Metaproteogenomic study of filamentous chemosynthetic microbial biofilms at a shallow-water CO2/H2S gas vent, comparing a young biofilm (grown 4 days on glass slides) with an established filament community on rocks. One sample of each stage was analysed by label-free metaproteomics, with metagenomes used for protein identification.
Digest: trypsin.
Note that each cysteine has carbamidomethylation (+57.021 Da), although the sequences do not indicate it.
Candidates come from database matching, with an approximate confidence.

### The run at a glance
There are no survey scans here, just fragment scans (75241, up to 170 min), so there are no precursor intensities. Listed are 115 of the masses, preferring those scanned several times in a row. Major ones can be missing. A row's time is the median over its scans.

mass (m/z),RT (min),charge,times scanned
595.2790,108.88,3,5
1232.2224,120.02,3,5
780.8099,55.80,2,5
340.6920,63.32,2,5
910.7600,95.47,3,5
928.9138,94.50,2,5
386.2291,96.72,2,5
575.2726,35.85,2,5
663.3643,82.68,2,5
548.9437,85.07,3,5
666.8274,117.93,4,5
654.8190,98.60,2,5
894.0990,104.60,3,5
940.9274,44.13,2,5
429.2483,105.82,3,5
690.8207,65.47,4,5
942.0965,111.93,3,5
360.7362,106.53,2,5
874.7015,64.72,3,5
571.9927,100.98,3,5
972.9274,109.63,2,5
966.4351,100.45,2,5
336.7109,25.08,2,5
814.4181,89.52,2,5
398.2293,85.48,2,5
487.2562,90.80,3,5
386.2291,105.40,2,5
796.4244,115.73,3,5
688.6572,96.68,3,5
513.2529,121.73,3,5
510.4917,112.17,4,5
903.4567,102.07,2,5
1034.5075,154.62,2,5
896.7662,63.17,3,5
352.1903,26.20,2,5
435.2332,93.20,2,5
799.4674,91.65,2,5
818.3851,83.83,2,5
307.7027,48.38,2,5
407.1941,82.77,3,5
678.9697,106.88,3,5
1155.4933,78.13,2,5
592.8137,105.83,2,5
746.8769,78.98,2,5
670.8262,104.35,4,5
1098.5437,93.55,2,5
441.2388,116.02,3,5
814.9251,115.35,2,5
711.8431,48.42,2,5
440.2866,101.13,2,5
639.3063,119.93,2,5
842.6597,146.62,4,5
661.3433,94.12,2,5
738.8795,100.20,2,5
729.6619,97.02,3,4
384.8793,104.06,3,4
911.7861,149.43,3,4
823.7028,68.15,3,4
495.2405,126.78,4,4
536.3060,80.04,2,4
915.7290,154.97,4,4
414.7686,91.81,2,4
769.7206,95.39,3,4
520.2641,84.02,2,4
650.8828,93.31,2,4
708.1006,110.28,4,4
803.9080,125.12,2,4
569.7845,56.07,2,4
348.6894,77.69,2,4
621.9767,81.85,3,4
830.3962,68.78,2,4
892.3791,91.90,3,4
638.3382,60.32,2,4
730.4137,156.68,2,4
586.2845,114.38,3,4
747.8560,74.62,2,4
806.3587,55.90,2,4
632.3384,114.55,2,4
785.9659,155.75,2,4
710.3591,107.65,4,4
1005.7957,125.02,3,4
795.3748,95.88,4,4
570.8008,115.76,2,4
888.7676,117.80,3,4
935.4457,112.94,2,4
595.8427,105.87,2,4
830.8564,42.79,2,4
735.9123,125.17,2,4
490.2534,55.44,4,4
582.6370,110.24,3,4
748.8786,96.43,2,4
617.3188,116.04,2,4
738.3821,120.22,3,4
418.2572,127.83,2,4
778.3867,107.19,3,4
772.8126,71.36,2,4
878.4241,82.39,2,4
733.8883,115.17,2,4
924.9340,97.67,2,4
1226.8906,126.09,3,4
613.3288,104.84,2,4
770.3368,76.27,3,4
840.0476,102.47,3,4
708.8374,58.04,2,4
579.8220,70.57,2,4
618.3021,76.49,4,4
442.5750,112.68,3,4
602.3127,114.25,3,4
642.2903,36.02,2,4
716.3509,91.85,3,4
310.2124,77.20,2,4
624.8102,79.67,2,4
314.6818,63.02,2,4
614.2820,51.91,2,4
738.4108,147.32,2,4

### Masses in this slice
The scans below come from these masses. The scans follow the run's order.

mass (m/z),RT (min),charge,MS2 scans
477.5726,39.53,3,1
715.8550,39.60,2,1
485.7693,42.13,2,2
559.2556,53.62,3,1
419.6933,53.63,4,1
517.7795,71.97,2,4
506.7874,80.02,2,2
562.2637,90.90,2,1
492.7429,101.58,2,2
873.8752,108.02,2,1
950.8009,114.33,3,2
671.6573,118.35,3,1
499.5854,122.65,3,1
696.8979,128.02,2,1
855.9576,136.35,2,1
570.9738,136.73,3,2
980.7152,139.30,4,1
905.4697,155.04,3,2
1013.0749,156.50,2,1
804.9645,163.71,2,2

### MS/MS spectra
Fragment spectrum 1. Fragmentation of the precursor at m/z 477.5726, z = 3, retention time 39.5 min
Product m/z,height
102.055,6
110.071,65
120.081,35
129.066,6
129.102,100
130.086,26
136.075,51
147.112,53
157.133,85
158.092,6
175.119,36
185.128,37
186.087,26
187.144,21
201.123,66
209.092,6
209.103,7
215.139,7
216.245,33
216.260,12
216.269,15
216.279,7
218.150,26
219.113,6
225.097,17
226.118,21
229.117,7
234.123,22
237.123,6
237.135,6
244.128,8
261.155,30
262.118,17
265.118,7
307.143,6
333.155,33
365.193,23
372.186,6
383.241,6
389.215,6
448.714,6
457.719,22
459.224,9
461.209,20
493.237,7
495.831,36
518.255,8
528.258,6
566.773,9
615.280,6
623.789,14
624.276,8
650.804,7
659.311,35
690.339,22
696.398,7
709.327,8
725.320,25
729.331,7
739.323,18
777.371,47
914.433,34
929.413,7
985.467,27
Assignments: {"147.112": "y1 +K", "261.155": "y2 +N", "389.215": "y3 +Q", "518.255": "y4 +E", "690.339": "y6 +TA", "777.371": "y7 +S", "914.433": "y8 +H", "457.719": "y8 2+", "985.467": "y9 +A", "493.237": "y9 2+", "566.773": "y10 2+ +F", "623.789": "y11 2+ +N", "659.311": "y12 2+ +A", "185.128": "b2 +LA", "129.102": "y1-H2O", "130.086": "y1-NH3", "244.128": "y2-NH3", "372.186": "y3-NH3", "615.280": "y11-NH3 2+", "650.804": "y12-NH3 2+", "448.714": "b9-NH3 2+", "157.133": "a2", "158.092": "int(AN-CO)", "186.087": "int(AN)", "209.103": "int(AH)", "219.113": "int(FA)", "225.097": "int(HS)", "234.123": "int(NF-CO)", "262.118": "int(NF)", "333.155": "int(ANF)", "102.055": "imm. E", "110.071": "imm. H", "120.081": "imm. F"}
Best hit: LANFAHSTAEQNK, probability 99%

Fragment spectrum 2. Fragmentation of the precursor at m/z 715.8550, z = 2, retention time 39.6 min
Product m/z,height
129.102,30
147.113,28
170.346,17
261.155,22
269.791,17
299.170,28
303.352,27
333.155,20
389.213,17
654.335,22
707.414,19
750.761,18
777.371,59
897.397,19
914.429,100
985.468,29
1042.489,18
The same neutral mass as scan 1, in a different charge state and at about the same time. The peaks in common include that scan's y1, y2, y3, y7, y8 and y9.
Assignments: {"147.113": "y1 +K", "261.155": "y2 +N", "389.213": "y3 +Q", "777.371": "y7", "914.429": "y8 +H", "985.468": "y9 +A", "299.170": "b3 +LAN", "654.335": "b6 +FAH", "1042.489": "b10", "129.102": "y1-H2O", "897.397": "y8-NH3", "333.155": "int(ANF)"}
Best hit: LANFAHSTAEQNK, probability 99%

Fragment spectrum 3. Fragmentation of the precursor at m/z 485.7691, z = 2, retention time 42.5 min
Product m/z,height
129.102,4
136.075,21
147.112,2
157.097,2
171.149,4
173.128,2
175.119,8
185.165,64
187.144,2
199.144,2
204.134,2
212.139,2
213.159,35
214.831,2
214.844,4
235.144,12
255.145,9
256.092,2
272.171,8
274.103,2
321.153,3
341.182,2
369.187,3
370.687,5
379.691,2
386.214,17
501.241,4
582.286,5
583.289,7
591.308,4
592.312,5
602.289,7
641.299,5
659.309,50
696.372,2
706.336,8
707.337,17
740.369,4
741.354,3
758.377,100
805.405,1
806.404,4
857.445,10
Assignments: {"175.119": "y1 +R", "272.171": "y2 +P", "386.214": "y3 +N", "501.241": "y4 +D", "602.289": "y5 +T", "659.309": "y6 +G", "758.377": "y7 +V", "379.691": "y7 2+", "857.445": "y8 +V", "213.159": "b2 +IV", "255.145": "y2-NH3", "369.187": "y3-NH3", "641.299": "y6-H2O", "321.153": "y6-H2O 2+", "740.369": "y7-H2O", "741.354": "y7-NH3", "370.687": "y7-H2O 2+", "185.165": "a2", "129.102": "int(VG-CO)", "157.097": "int(VG)", "171.149": "int(VV-CO)", "199.144": "int(VV)", "256.092": "int(GTD-H2O)", "274.103": "int(GTD)"}
Best hit: IVVGTDNPR, probability 99%

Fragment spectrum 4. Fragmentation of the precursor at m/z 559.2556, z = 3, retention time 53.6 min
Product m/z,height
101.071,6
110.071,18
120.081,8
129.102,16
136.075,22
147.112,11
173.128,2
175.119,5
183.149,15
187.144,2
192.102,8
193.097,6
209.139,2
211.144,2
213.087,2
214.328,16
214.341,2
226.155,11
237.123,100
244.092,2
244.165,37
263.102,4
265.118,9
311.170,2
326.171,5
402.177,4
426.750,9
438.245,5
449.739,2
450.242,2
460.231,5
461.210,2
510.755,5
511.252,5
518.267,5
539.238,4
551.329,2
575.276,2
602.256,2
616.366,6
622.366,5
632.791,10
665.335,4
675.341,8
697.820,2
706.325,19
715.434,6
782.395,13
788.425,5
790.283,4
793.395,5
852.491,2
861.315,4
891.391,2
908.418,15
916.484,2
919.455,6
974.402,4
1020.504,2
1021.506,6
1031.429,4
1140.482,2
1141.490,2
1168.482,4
Assignments: {"147.112": "y1 +K", "244.165": "y2 +P", "438.245": "y4 +GH", "551.329": "y5 +I", "622.366": "y6 +A", "782.395": "y7 +C", "919.455": "y8 +H", "460.231": "y8 2+", "1020.504": "y9 +T", "510.755": "y9 2+", "575.276": "y10 2+ +E", "632.791": "y11 2+ +D", "706.325": "y12 2+ +F", "265.118": "b2 +TY", "129.102": "y1-H2O", "226.155": "y2-H2O", "237.123": "a2", "263.102": "int(FD)", "402.177": "int(CAIG)", "110.071": "imm. H", "120.081": "imm. F", "136.075": "imm. Y"}
Best hit: TYFDETHCAIGHPK, probability 99%

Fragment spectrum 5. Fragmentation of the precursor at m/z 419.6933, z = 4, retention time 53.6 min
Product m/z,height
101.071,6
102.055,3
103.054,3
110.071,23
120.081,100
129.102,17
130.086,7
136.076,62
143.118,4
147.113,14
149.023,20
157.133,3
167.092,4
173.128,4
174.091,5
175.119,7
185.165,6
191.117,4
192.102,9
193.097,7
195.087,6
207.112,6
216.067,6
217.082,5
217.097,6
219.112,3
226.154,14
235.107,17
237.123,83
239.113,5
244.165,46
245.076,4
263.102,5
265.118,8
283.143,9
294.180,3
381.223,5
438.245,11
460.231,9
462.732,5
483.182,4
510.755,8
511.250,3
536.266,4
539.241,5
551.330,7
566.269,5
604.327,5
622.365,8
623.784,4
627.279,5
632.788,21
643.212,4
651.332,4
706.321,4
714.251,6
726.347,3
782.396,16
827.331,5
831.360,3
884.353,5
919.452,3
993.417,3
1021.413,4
Same neutral mass as scan 4, at another charge and at about the same time. Shared peaks include scan 4's y5, y6, y7, y8, y8 2+, y9 2+, y11 2+ and y12 2+.
Assignments: {"147.113": "y1 +K", "244.165": "y2 +P", "381.223": "y3 +H", "191.117": "y3 2+", "438.245": "y4 +G", "551.330": "y5 +I", "622.365": "y6 +A", "782.396": "y7 +C", "919.452": "y8 +H", "460.231": "y8 2+", "510.755": "y9 2+ +T", "632.788": "y11 2+ +DE", "706.321": "y12 2+ +F", "265.118": "b2 +TY", "129.102": "y1-H2O", "130.086": "y1-NH3", "226.154": "y2-H2O", "566.269": "y10-H2O 2+", "623.784": "y11-H2O 2+", "237.123": "a2", "167.092": "int(GH-CO)", "195.087": "int(GH)", "217.082": "int(DE-CO)", "235.107": "int(FD-CO)", "239.113": "int(TH)", "245.076": "int(DE)", "263.102": "int(FD)", "483.182": "int(DETH)", "102.055": "imm. E", "110.071": "imm. H", "120.081": "imm. F", "136.076": "imm. Y"}
Best hit: TYFDETHCAIGHPK, probability 99%

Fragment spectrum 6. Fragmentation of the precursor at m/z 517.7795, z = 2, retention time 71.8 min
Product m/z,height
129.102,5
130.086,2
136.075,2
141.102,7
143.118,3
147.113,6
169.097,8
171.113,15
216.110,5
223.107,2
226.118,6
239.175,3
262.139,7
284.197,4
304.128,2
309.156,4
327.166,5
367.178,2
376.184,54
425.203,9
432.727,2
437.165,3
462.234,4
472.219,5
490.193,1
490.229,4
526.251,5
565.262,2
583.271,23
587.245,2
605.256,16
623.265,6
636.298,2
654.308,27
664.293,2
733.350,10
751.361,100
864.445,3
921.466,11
Assignments: {"147.113": "y1 +K", "654.308": "y5", "751.361": "y6 +P", "376.184": "y6 2+", "864.445": "y7 +I", "432.727": "y7 2+", "921.466": "y8 +G", "171.113": "b2 +LG", "284.197": "b3 +I", "129.102": "y1-H2O", "130.086": "y1-NH3", "636.298": "y5-H2O", "733.350": "y6-H2O", "367.178": "y6-H2O 2+", "143.118": "a2", "605.256": "int(PLD[Cation:Na]EQ)"}
Best hit: LGIPLDEQK + a sodium ion in place of a proton (+21.982 Da) (site open), probability 90%

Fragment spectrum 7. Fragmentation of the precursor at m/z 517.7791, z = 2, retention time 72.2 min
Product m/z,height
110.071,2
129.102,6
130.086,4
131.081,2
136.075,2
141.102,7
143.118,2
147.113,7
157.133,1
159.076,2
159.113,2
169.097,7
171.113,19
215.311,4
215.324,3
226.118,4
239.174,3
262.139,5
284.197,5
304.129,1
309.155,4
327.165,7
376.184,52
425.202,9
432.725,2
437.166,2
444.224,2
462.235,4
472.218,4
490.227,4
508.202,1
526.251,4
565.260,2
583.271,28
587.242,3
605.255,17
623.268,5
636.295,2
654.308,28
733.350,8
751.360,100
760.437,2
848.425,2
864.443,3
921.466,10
Same precursor as scan 6 and at about the same time. Recurring here: that scan's b3, y1, y5, y6, y6 2+, y7, y7 2+ and y8.
Assignments: {"147.113": "y1 +K", "654.308": "y5", "751.360": "y6 +P", "376.184": "y6 2+", "864.443": "y7 +I", "432.725": "y7 2+", "921.466": "y8 +G", "171.113": "b2 +LG", "284.197": "b3 +I", "129.102": "y1-H2O", "130.086": "y1-NH3", "636.295": "y5-H2O", "733.350": "y6-H2O", "143.118": "a2", "508.202": "int(LD[Cation:Na]EQ)", "605.255": "int(PLD[Cation:Na]EQ)"}
Best hit: LGIPLDEQK and a sodium ion in place of a proton (+21.982 Da), position not fixed by the fragments, probability 90%

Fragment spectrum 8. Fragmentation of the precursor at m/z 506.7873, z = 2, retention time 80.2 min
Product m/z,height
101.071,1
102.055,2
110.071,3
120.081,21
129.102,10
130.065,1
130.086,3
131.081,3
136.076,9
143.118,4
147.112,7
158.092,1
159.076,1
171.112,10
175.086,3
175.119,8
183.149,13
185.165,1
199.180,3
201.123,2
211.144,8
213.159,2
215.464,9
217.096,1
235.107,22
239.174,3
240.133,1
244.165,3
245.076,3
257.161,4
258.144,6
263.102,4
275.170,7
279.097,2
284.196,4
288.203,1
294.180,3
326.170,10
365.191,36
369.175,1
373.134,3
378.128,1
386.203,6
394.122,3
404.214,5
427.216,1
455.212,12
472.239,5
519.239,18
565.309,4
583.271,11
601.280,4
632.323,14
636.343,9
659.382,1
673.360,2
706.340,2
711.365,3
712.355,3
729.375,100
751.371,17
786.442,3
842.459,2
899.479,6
Compared with scan 7, this peptide measures about 21.98 Da lighter. The peaks in common include that scan's b2, b3 and y1. Shifted by that mass, divided by the ion's charge: scan 7's y5 to 632.323, y6 to 729.375, y6 2+ to 365.191, y7 to 842.459, y8 to 899.479.
Assignments: {"147.112": "y1 +K", "275.170": "y2 +Q", "404.214": "y3 +E", "519.239": "y4 +D", "632.323": "y5 +L", "729.375": "y6 +P", "365.191": "y6 2+", "842.459": "y7 +I", "899.479": "y8 +G", "171.112": "b2 +LG", "284.196": "b3 +I", "129.102": "y1-H2O", "130.086": "y1-NH3", "257.161": "y2-H2O", "258.144": "y2-NH3", "386.203": "y3-H2O", "711.365": "y6-H2O", "712.355": "y6-NH3", "143.118": "a2", "183.149": "int(IP-CO)", "211.144": "int(IP)", "245.076": "int(DE)", "326.170": "int(PLD)", "373.134": "int(DEQ)", "455.212": "int(PLDE)", "583.271": "int(PLDEQ)", "101.071": "imm. Q", "102.055": "imm. E"}
Best hit: LGIPLDEQK, probability 99%

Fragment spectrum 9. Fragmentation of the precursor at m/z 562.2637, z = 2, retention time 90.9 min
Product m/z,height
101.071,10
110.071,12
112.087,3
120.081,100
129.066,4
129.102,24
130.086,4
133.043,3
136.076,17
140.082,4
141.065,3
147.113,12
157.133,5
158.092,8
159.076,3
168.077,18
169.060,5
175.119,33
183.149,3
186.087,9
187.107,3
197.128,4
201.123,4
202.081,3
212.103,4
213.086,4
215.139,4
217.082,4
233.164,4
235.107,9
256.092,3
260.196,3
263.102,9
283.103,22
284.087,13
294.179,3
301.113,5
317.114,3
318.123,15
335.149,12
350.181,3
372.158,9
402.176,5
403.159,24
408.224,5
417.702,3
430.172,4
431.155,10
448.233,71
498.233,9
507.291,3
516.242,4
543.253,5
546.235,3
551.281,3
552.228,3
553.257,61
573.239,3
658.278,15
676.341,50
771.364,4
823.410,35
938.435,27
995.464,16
Assignments: {"175.119": "y1 +R", "335.149": "y2 +C", "448.233": "y3 +L", "676.341": "y5 +ID", "823.410": "y6 +F", "938.435": "y7 +D", "995.464": "y8 +G", "498.233": "y8 2+", "186.087": "b2 +QG", "301.113": "b3 +D", "318.123": "y2-NH3", "546.235": "y4-NH3", "168.077": "b2-H2O", "169.060": "b2-NH3", "283.103": "b3-H2O", "284.087": "b3-NH3", "430.172": "b4-H2O", "431.155": "b4-NH3", "543.253": "b5-H2O", "658.278": "b6-H2O", "771.364": "b7-H2O", "101.071": "a1", "158.092": "a2", "553.257": "prec-H2O 2+", "235.107": "int(DF-CO)", "263.102": "int(DF)", "112.087": "imm. R-NH3", "120.081": "imm. F", "133.043": "imm. C(cam)"}
Best hit: QGDFIDLCR, probability 95%

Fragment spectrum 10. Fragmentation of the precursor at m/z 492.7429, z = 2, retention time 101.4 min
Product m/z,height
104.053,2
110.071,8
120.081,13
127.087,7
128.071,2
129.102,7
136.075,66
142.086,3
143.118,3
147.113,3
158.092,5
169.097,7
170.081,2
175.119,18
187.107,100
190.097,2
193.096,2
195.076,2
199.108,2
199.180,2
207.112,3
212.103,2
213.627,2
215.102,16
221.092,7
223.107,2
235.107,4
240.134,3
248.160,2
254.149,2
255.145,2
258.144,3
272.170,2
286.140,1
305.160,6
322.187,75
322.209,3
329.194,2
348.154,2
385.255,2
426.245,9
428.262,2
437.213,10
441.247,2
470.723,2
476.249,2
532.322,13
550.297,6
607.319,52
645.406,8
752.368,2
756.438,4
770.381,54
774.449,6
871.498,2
Assignments: {"175.119": "y1 +R", "322.187": "y2 +F", "437.213": "y3 +D", "550.297": "y4 +I", "607.319": "y5 +G", "770.381": "y6 +Y", "215.102": "b2 +DV", "158.092": "y1-NH3", "305.160": "y2-NH3", "752.368": "y6-H2O", "187.107": "a2", "193.096": "int(YG-CO)", "221.092": "int(YG)", "286.140": "int(GID)", "120.081": "imm. F", "136.075": "imm. Y"}
Best hit: DVYGIDFR, probability 99%

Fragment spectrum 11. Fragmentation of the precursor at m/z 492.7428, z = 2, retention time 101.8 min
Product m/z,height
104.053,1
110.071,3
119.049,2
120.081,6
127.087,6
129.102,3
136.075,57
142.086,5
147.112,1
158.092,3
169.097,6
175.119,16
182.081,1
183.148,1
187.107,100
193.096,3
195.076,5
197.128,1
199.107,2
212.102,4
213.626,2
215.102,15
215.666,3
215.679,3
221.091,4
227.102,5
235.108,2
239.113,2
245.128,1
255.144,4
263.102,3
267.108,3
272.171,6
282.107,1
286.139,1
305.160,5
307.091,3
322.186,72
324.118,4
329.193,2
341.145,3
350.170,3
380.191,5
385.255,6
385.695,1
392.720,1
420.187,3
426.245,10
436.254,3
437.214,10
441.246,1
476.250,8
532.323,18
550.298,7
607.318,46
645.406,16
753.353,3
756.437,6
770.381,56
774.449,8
The same precursor as scan 10 and at about the same time. Shared peaks include that scan's b2, y1, y2, y3, y4, y5 and y6.
Assignments: {"175.119": "y1 +R", "322.186": "y2 +F", "437.214": "y3 +D", "550.298": "y4 +I", "607.318": "y5 +G", "770.381": "y6 +Y", "385.695": "y6 2+", "215.102": "b2 +DV", "158.092": "y1-NH3", "305.160": "y2-NH3", "420.187": "y3-NH3", "753.353": "y6-NH3", "187.107": "a2", "350.170": "a3", "193.096": "int(YG-CO)", "221.091": "int(YG)", "235.108": "int(DF-CO)", "263.102": "int(DF)", "286.139": "int(GID)", "120.081": "imm. F", "136.075": "imm. Y"}
Best hit: DVYGIDFR, probability 99%

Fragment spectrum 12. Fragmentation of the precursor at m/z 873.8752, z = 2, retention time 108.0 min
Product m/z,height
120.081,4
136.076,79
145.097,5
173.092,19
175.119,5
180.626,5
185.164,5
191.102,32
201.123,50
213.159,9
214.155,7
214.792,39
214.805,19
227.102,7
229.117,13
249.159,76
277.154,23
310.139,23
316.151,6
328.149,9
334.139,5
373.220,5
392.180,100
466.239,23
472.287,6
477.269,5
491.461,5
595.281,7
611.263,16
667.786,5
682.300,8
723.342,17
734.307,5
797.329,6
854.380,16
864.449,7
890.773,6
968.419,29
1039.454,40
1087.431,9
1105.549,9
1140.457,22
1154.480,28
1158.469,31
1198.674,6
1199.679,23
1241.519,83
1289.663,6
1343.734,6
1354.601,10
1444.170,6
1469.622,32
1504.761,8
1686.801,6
Assignments: {"175.119": "y1 +R", "466.239": "y4 +GSF", "595.281": "y5 +E", "723.342": "y6 +Q", "854.380": "y7 +M", "968.419": "y8 +N", "1140.457": "y10 +DG", "277.154": "b2 +YL", "249.159": "a2", "120.081": "imm. F", "136.076": "imm. Y"}
Best hit: YLGICDGNMQEGSFR, probability 90%

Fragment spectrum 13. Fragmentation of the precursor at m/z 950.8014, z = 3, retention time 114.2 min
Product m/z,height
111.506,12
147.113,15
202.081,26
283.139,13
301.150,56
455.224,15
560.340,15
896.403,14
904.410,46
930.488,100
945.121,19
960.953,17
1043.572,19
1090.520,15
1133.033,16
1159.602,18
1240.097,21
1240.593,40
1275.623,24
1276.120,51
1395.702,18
Assignments: no ion series assigned
Best hit: unassigned

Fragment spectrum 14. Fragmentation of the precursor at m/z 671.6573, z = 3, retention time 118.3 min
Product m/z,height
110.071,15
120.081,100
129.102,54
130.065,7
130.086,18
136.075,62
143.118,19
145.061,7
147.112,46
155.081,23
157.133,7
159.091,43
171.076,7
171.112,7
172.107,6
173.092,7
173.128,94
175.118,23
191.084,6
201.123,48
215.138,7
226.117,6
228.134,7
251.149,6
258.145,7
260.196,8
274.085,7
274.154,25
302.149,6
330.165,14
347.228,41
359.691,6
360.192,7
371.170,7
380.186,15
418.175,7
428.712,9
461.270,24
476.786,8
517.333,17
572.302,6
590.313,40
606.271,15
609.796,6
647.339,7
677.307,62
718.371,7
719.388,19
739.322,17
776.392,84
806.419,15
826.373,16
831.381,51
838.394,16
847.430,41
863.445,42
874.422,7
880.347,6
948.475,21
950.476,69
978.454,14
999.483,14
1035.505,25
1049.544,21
Assignments: {"147.112": "y1 +K", "260.196": "y2 +L", "347.228": "y3 +S", "461.270": "y4 +N", "590.313": "y5 +E", "776.392": "y6 +W", "847.430": "y7 +A", "948.475": "y8 +T", "1035.505": "y9 +S", "606.271": "b5", "677.307": "b6 +A", "831.381": "b8 +PG", "978.454": "b9 +F", "129.102": "y1-H2O", "130.086": "y1-NH3", "572.302": "y5-H2O", "380.186": "y6-NH3 2+", "155.081": "int(PG)", "173.092": "int(TA)", "173.128": "int(SL-CO)", "201.123": "int(SL)", "226.117": "int(APG)", "302.149": "int(PGF)", "418.175": "int(M[Oxidation]AQA)", "120.081": "imm. F", "159.091": "imm. W"}
Best hit: KMM[Oxidation]AQAPGFSTAWENSLK, probability 60%; else KM[Oxidation]MAQAPGFSTAWENSLK, probability 40%
Too few site-determining ions to place the modification firmly.

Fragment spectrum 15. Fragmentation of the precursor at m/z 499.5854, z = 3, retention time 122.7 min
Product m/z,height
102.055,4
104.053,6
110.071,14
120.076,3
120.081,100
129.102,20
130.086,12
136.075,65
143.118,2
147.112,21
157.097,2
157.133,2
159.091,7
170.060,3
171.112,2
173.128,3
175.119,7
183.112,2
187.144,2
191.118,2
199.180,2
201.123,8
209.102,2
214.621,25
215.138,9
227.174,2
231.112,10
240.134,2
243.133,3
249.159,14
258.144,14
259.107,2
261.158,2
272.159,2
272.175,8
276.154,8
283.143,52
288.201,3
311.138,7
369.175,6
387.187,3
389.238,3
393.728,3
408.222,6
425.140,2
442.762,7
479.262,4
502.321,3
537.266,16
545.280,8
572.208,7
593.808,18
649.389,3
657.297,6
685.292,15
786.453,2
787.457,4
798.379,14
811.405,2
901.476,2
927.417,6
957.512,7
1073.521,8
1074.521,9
Assignments: no ion series assigned
Best hit: unidentified

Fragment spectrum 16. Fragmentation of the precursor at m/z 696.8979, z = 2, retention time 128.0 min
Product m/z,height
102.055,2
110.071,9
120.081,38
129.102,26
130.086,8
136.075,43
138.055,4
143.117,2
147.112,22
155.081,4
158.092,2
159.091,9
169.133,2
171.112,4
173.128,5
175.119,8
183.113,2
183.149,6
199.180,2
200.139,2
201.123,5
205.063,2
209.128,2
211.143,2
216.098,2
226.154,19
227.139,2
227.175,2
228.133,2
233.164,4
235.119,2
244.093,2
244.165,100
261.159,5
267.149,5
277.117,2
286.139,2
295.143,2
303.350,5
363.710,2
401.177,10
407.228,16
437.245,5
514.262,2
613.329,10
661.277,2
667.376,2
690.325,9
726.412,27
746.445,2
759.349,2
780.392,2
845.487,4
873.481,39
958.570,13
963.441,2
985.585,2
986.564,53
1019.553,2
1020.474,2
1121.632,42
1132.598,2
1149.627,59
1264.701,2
Assignments: {"147.112": "y1 +K", "244.165": "y2 +P", "407.228": "y3 +Y", "667.376": "y5 +FL", "401.177": "b3 +RED", "514.262": "b4 +I", "613.329": "b5 +V", "726.412": "b6 +I", "363.710": "b6 2+", "873.481": "b7 +F", "437.245": "b7 2+", "986.564": "b8 +L", "1149.627": "b9 +Y", "129.102": "y1-H2O", "130.086": "y1-NH3", "226.154": "y2-H2O", "227.139": "y2-NH3", "1132.598": "b9-NH3", "845.487": "a7", "958.570": "a8", "1121.632": "a9", "233.164": "int(IF-CO)", "261.159": "int(IF)", "102.055": "imm. E", "120.081": "imm. F", "136.075": "imm. Y"}
Best hit: REDIVIFLYPK, probability 99%

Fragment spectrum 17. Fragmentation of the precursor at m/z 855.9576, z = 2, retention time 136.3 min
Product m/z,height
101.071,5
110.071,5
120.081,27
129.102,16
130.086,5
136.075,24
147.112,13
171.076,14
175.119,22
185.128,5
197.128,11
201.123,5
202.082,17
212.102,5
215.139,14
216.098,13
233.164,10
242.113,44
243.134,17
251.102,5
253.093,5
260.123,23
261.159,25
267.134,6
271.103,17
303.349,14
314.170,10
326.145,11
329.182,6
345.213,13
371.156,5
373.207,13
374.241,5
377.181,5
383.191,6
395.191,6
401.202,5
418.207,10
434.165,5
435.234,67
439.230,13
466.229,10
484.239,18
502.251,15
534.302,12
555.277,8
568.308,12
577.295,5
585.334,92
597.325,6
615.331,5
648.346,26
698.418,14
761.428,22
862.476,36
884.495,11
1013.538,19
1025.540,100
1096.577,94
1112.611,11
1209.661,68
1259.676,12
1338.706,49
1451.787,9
Assignments: {"175.119": "y1 +R", "435.234": "y3 +PY", "534.302": "y4 +V", "648.346": "y5 +N", "761.428": "y6 +L", "862.476": "y7 +T", "1025.540": "y8 +Y", "1096.577": "y9 +A", "1209.661": "y10 +L", "1338.706": "y11 +E", "1451.787": "y12 +L", "260.123": "b3 +TSA", "373.207": "b4 +L", "502.251": "b5 +E", "615.331": "b6 +L", "418.207": "y3-NH3", "171.076": "b2-H2O", "242.113": "b3-H2O", "484.239": "b5-H2O", "597.325": "b6-H2O", "345.213": "a4", "185.128": "int(AL)", "197.128": "int(VP)", "215.139": "int(TL)", "243.134": "int(LE)", "314.170": "int(ALE)", "329.182": "int(TLN)", "401.202": "int(SALE)", "136.075": "imm. Y"}
Best hit: TSALELAYTLNVPYR, probability 99%
Probably co-isolated: NSSYFVEWIPNNIK [z=2] - y1 147.112, b2 202.082, y3 374.241, y5 585.334, y6 698.418, y7 884.495, y8 1013.538, y9 1112.611, y10 1259.676

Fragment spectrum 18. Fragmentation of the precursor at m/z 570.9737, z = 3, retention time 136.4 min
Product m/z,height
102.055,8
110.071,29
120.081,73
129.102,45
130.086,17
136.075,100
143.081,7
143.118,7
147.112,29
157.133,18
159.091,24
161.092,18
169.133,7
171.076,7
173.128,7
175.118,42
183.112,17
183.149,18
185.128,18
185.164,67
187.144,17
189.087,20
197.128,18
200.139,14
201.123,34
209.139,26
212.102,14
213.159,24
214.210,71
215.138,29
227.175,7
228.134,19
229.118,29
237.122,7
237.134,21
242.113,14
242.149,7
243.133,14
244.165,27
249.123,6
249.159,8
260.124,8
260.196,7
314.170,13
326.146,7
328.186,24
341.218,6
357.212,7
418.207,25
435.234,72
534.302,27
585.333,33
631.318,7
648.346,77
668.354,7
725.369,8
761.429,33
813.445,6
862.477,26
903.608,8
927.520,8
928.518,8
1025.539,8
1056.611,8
Same neutral mass as scan 17, at another charge and at about the same time. Recurring here: scan 17's b3, y1, y3, y4, y5, y6, y7 and y8.
Assignments: {"175.118": "y1 +R", "435.234": "y3 +PY", "534.302": "y4 +V", "648.346": "y5 +N", "761.429": "y6 +L", "862.477": "y7 +T", "1025.539": "y8 +Y", "189.087": "b2 +TS", "260.124": "b3 +A", "418.207": "y3-NH3", "631.318": "y5-NH3", "171.076": "b2-H2O", "242.113": "b3-H2O", "668.354": "b7-H2O", "161.092": "a2", "314.170": "int(ALE)", "102.055": "imm. E", "136.075": "imm. Y"}
Best hit: TSALELAYTLNVPYR, probability 99%

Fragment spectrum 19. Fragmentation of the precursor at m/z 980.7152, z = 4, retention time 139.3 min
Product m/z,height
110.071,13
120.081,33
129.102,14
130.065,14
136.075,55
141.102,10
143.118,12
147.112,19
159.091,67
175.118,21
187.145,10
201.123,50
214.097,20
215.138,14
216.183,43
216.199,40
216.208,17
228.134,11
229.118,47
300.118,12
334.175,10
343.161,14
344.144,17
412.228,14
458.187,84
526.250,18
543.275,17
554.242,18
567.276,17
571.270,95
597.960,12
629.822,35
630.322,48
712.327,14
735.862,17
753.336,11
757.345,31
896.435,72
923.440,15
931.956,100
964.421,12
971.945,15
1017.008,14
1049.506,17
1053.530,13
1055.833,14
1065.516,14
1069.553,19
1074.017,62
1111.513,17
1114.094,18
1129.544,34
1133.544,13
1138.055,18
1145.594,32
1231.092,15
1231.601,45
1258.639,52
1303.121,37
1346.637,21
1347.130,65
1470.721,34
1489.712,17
Assignments: {"147.112": "y1 +K", "412.228": "y3 +HQ", "1258.639": "y11", "629.822": "y11 2+", "1470.721": "y13 +PD", "735.862": "y13 2+", "896.435": "y16 2+ +PSH", "597.960": "y16 3+", "931.956": "y17 2+ +A", "1017.008": "y19 2+ +AV", "1074.017": "y20 2+ +N", "1138.055": "y21 2+ +Q", "1231.092": "y22 2+ +W", "1303.121": "y24 2+ +GS", "1346.637": "y25 2+ +S", "229.118": "b2 +DL", "344.144": "b3 +D", "458.187": "b4 +N", "571.270": "b5 +I", "757.345": "b6 +W", "129.102": "y1-H2O", "923.440": "y17-NH3 2+", "1065.516": "y20-NH3 2+", "1129.544": "y21-NH3 2+", "554.242": "b5-NH3", "201.123": "a2", "543.275": "a5", "228.134": "int(NI)", "343.161": "int(LDN)", "110.071": "imm. H", "159.091": "imm. W", "630.322": "y11 2+ M+1", "1347.130": "y25 2+ M+1"}
Best hit: DLDNIWWDGLSGSWQNAVAPSHPDPIAGNHAWHQK, probability 99%

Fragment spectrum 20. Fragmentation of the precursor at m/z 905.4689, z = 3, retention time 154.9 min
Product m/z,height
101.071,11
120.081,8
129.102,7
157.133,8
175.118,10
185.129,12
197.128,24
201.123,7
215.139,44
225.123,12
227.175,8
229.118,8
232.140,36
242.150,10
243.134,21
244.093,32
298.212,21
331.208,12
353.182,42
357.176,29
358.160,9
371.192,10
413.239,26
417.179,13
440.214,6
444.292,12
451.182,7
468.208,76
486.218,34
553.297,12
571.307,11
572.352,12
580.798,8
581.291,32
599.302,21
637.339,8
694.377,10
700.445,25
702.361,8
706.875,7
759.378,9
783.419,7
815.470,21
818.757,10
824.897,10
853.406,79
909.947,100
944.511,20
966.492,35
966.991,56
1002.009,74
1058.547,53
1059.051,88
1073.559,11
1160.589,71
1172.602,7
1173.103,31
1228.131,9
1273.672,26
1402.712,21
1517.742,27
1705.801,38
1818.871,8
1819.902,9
Assignments: no ion series assigned
Best hit: no peptide assigned

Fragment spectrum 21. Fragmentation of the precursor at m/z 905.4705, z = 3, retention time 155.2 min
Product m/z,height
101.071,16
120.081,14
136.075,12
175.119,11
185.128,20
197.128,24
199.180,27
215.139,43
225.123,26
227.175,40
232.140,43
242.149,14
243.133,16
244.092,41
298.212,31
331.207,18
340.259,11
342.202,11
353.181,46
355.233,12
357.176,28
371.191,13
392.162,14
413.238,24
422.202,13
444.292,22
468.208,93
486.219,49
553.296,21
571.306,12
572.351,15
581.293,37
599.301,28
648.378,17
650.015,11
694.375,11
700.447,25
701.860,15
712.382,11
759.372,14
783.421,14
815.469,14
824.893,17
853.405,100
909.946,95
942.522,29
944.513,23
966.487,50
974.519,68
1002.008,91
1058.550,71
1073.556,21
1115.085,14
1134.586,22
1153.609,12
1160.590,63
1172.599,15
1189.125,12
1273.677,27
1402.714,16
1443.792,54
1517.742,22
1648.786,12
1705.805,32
Assignments: no ion series assigned
Best hit: unassigned

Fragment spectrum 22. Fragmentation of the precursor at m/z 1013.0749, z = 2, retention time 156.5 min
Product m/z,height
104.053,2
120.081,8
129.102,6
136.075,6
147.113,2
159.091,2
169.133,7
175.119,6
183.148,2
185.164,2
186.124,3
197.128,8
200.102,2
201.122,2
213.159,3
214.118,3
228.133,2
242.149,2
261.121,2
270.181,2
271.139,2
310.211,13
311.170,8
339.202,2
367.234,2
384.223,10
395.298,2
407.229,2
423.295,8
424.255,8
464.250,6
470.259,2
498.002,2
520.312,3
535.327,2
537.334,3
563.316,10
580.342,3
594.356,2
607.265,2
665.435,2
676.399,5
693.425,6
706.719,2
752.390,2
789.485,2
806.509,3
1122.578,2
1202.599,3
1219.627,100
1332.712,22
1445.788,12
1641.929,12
Assignments: {"175.119": "y1 +R", "752.390": "y6", "1122.578": "y10", "1219.627": "y11 +P", "1332.712": "y12 +L", "1445.788": "y13 +L", "1641.929": "y15 +PV", "270.181": "b3 +LGV", "384.223": "b4 +N", "580.342": "b6 +PV", "693.425": "b7 +L", "806.509": "b8 +L", "1202.599": "y11-NH3", "464.250": "b5-NH3", "563.316": "b6-NH3", "676.399": "b7-NH3", "789.485": "b8-NH3", "665.435": "a7", "169.133": "int(PV-CO)", "185.164": "int(VL-CO)", "186.124": "int(VN-CO)", "197.128": "int(PV)", "201.122": "int(SL)", "213.159": "int(VL)", "214.118": "int(VN)", "271.139": "int(GVN)", "310.211": "int(PVL)", "311.170": "int(VNP)", "339.202": "int(LPAG)", "423.295": "int(PVLL)", "424.255": "int(NPVL)", "120.081": "imm. F"}
Best hit: LGVNPVLLPAGEIFTSLER, probability 85%; else none of these, probability 15%

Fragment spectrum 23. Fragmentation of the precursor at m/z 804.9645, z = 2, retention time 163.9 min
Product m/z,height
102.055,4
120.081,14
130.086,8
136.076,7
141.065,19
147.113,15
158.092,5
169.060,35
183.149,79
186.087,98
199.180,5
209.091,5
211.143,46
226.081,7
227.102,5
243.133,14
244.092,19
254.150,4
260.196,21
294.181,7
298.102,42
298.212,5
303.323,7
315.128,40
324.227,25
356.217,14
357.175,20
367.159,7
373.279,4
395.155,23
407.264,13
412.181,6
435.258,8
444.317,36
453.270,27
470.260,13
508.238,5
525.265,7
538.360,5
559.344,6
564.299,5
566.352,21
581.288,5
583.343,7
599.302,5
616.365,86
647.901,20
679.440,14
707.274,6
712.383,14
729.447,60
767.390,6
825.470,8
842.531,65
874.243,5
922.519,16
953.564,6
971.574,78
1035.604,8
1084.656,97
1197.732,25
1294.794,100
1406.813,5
Assignments: {"147.113": "y1 +K", "260.196": "y2 +L", "373.279": "y3 +L", "444.317": "y4 +A", "559.344": "y5 +D", "616.365": "y6 +G", "729.447": "y7 +L", "842.531": "y8 +L", "971.574": "y9 +E", "1084.656": "y10 +L", "1197.732": "y11 +I", "1294.794": "y12 +P", "647.901": "y12 2+", "186.087": "b2 +AN", "315.128": "b3 +E", "412.181": "b4 +P", "525.265": "b5 +I", "767.390": "b7 +LE", "130.086": "y1-NH3", "953.564": "y9-H2O", "1406.813": "y13-NH3", "169.060": "b2-NH3", "298.102": "b3-NH3", "395.155": "b4-NH3", "508.238": "b5-NH3", "158.092": "a2", "183.149": "int(PI-CO)", "209.091": "int(EP-H2O)", "211.143": "int(PI)", "226.081": "int(NE-H2O)", "227.102": "int(EP)", "243.133": "int(LE)", "244.092": "int(NE)", "298.212": "int(ALL)", "324.227": "int(PIL)", "356.217": "int(ILE)", "357.175": "int(LGDA)", "453.270": "int(EPIL)", "566.352": "int(PILEL)", "679.440": "int(PILELL)", "102.055": "imm. E"}
Best hit: ANEPILELLGDALLK, probability 99%

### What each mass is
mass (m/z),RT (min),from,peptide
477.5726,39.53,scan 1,LANFAHSTAEQNK
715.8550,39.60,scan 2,LANFAHSTAEQNK
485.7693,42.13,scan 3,IVVGTDNPR
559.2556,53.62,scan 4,TYFDETHCAIGHPK
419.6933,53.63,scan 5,TYFDETHCAIGHPK
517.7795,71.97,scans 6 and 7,LGIPLDEQK with a sodium ion in place of a proton (+21.982 Da); the site is not settled
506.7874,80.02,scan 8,LGIPLDEQK
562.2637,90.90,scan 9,QGDFIDLCR
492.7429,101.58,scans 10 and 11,DVYGIDFR
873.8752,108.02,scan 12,YLGICDGNMQEGSFR
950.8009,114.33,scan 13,unassigned
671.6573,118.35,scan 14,KMM[Oxidation]AQAPGFSTAWENSLK (site uncertain)
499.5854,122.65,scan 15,unassigned
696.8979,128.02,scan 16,REDIVIFLYPK
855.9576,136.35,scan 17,TSALELAYTLNVPYR
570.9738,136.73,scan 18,TSALELAYTLNVPYR
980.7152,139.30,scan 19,DLDNIWWDGLSGSWQNAVAPSHPDPIAGNHAWHQK
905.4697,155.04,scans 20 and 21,unassigned
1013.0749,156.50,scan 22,LGVNPVLLPAGEIFTSLER
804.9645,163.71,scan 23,ANEPILELLGDALLK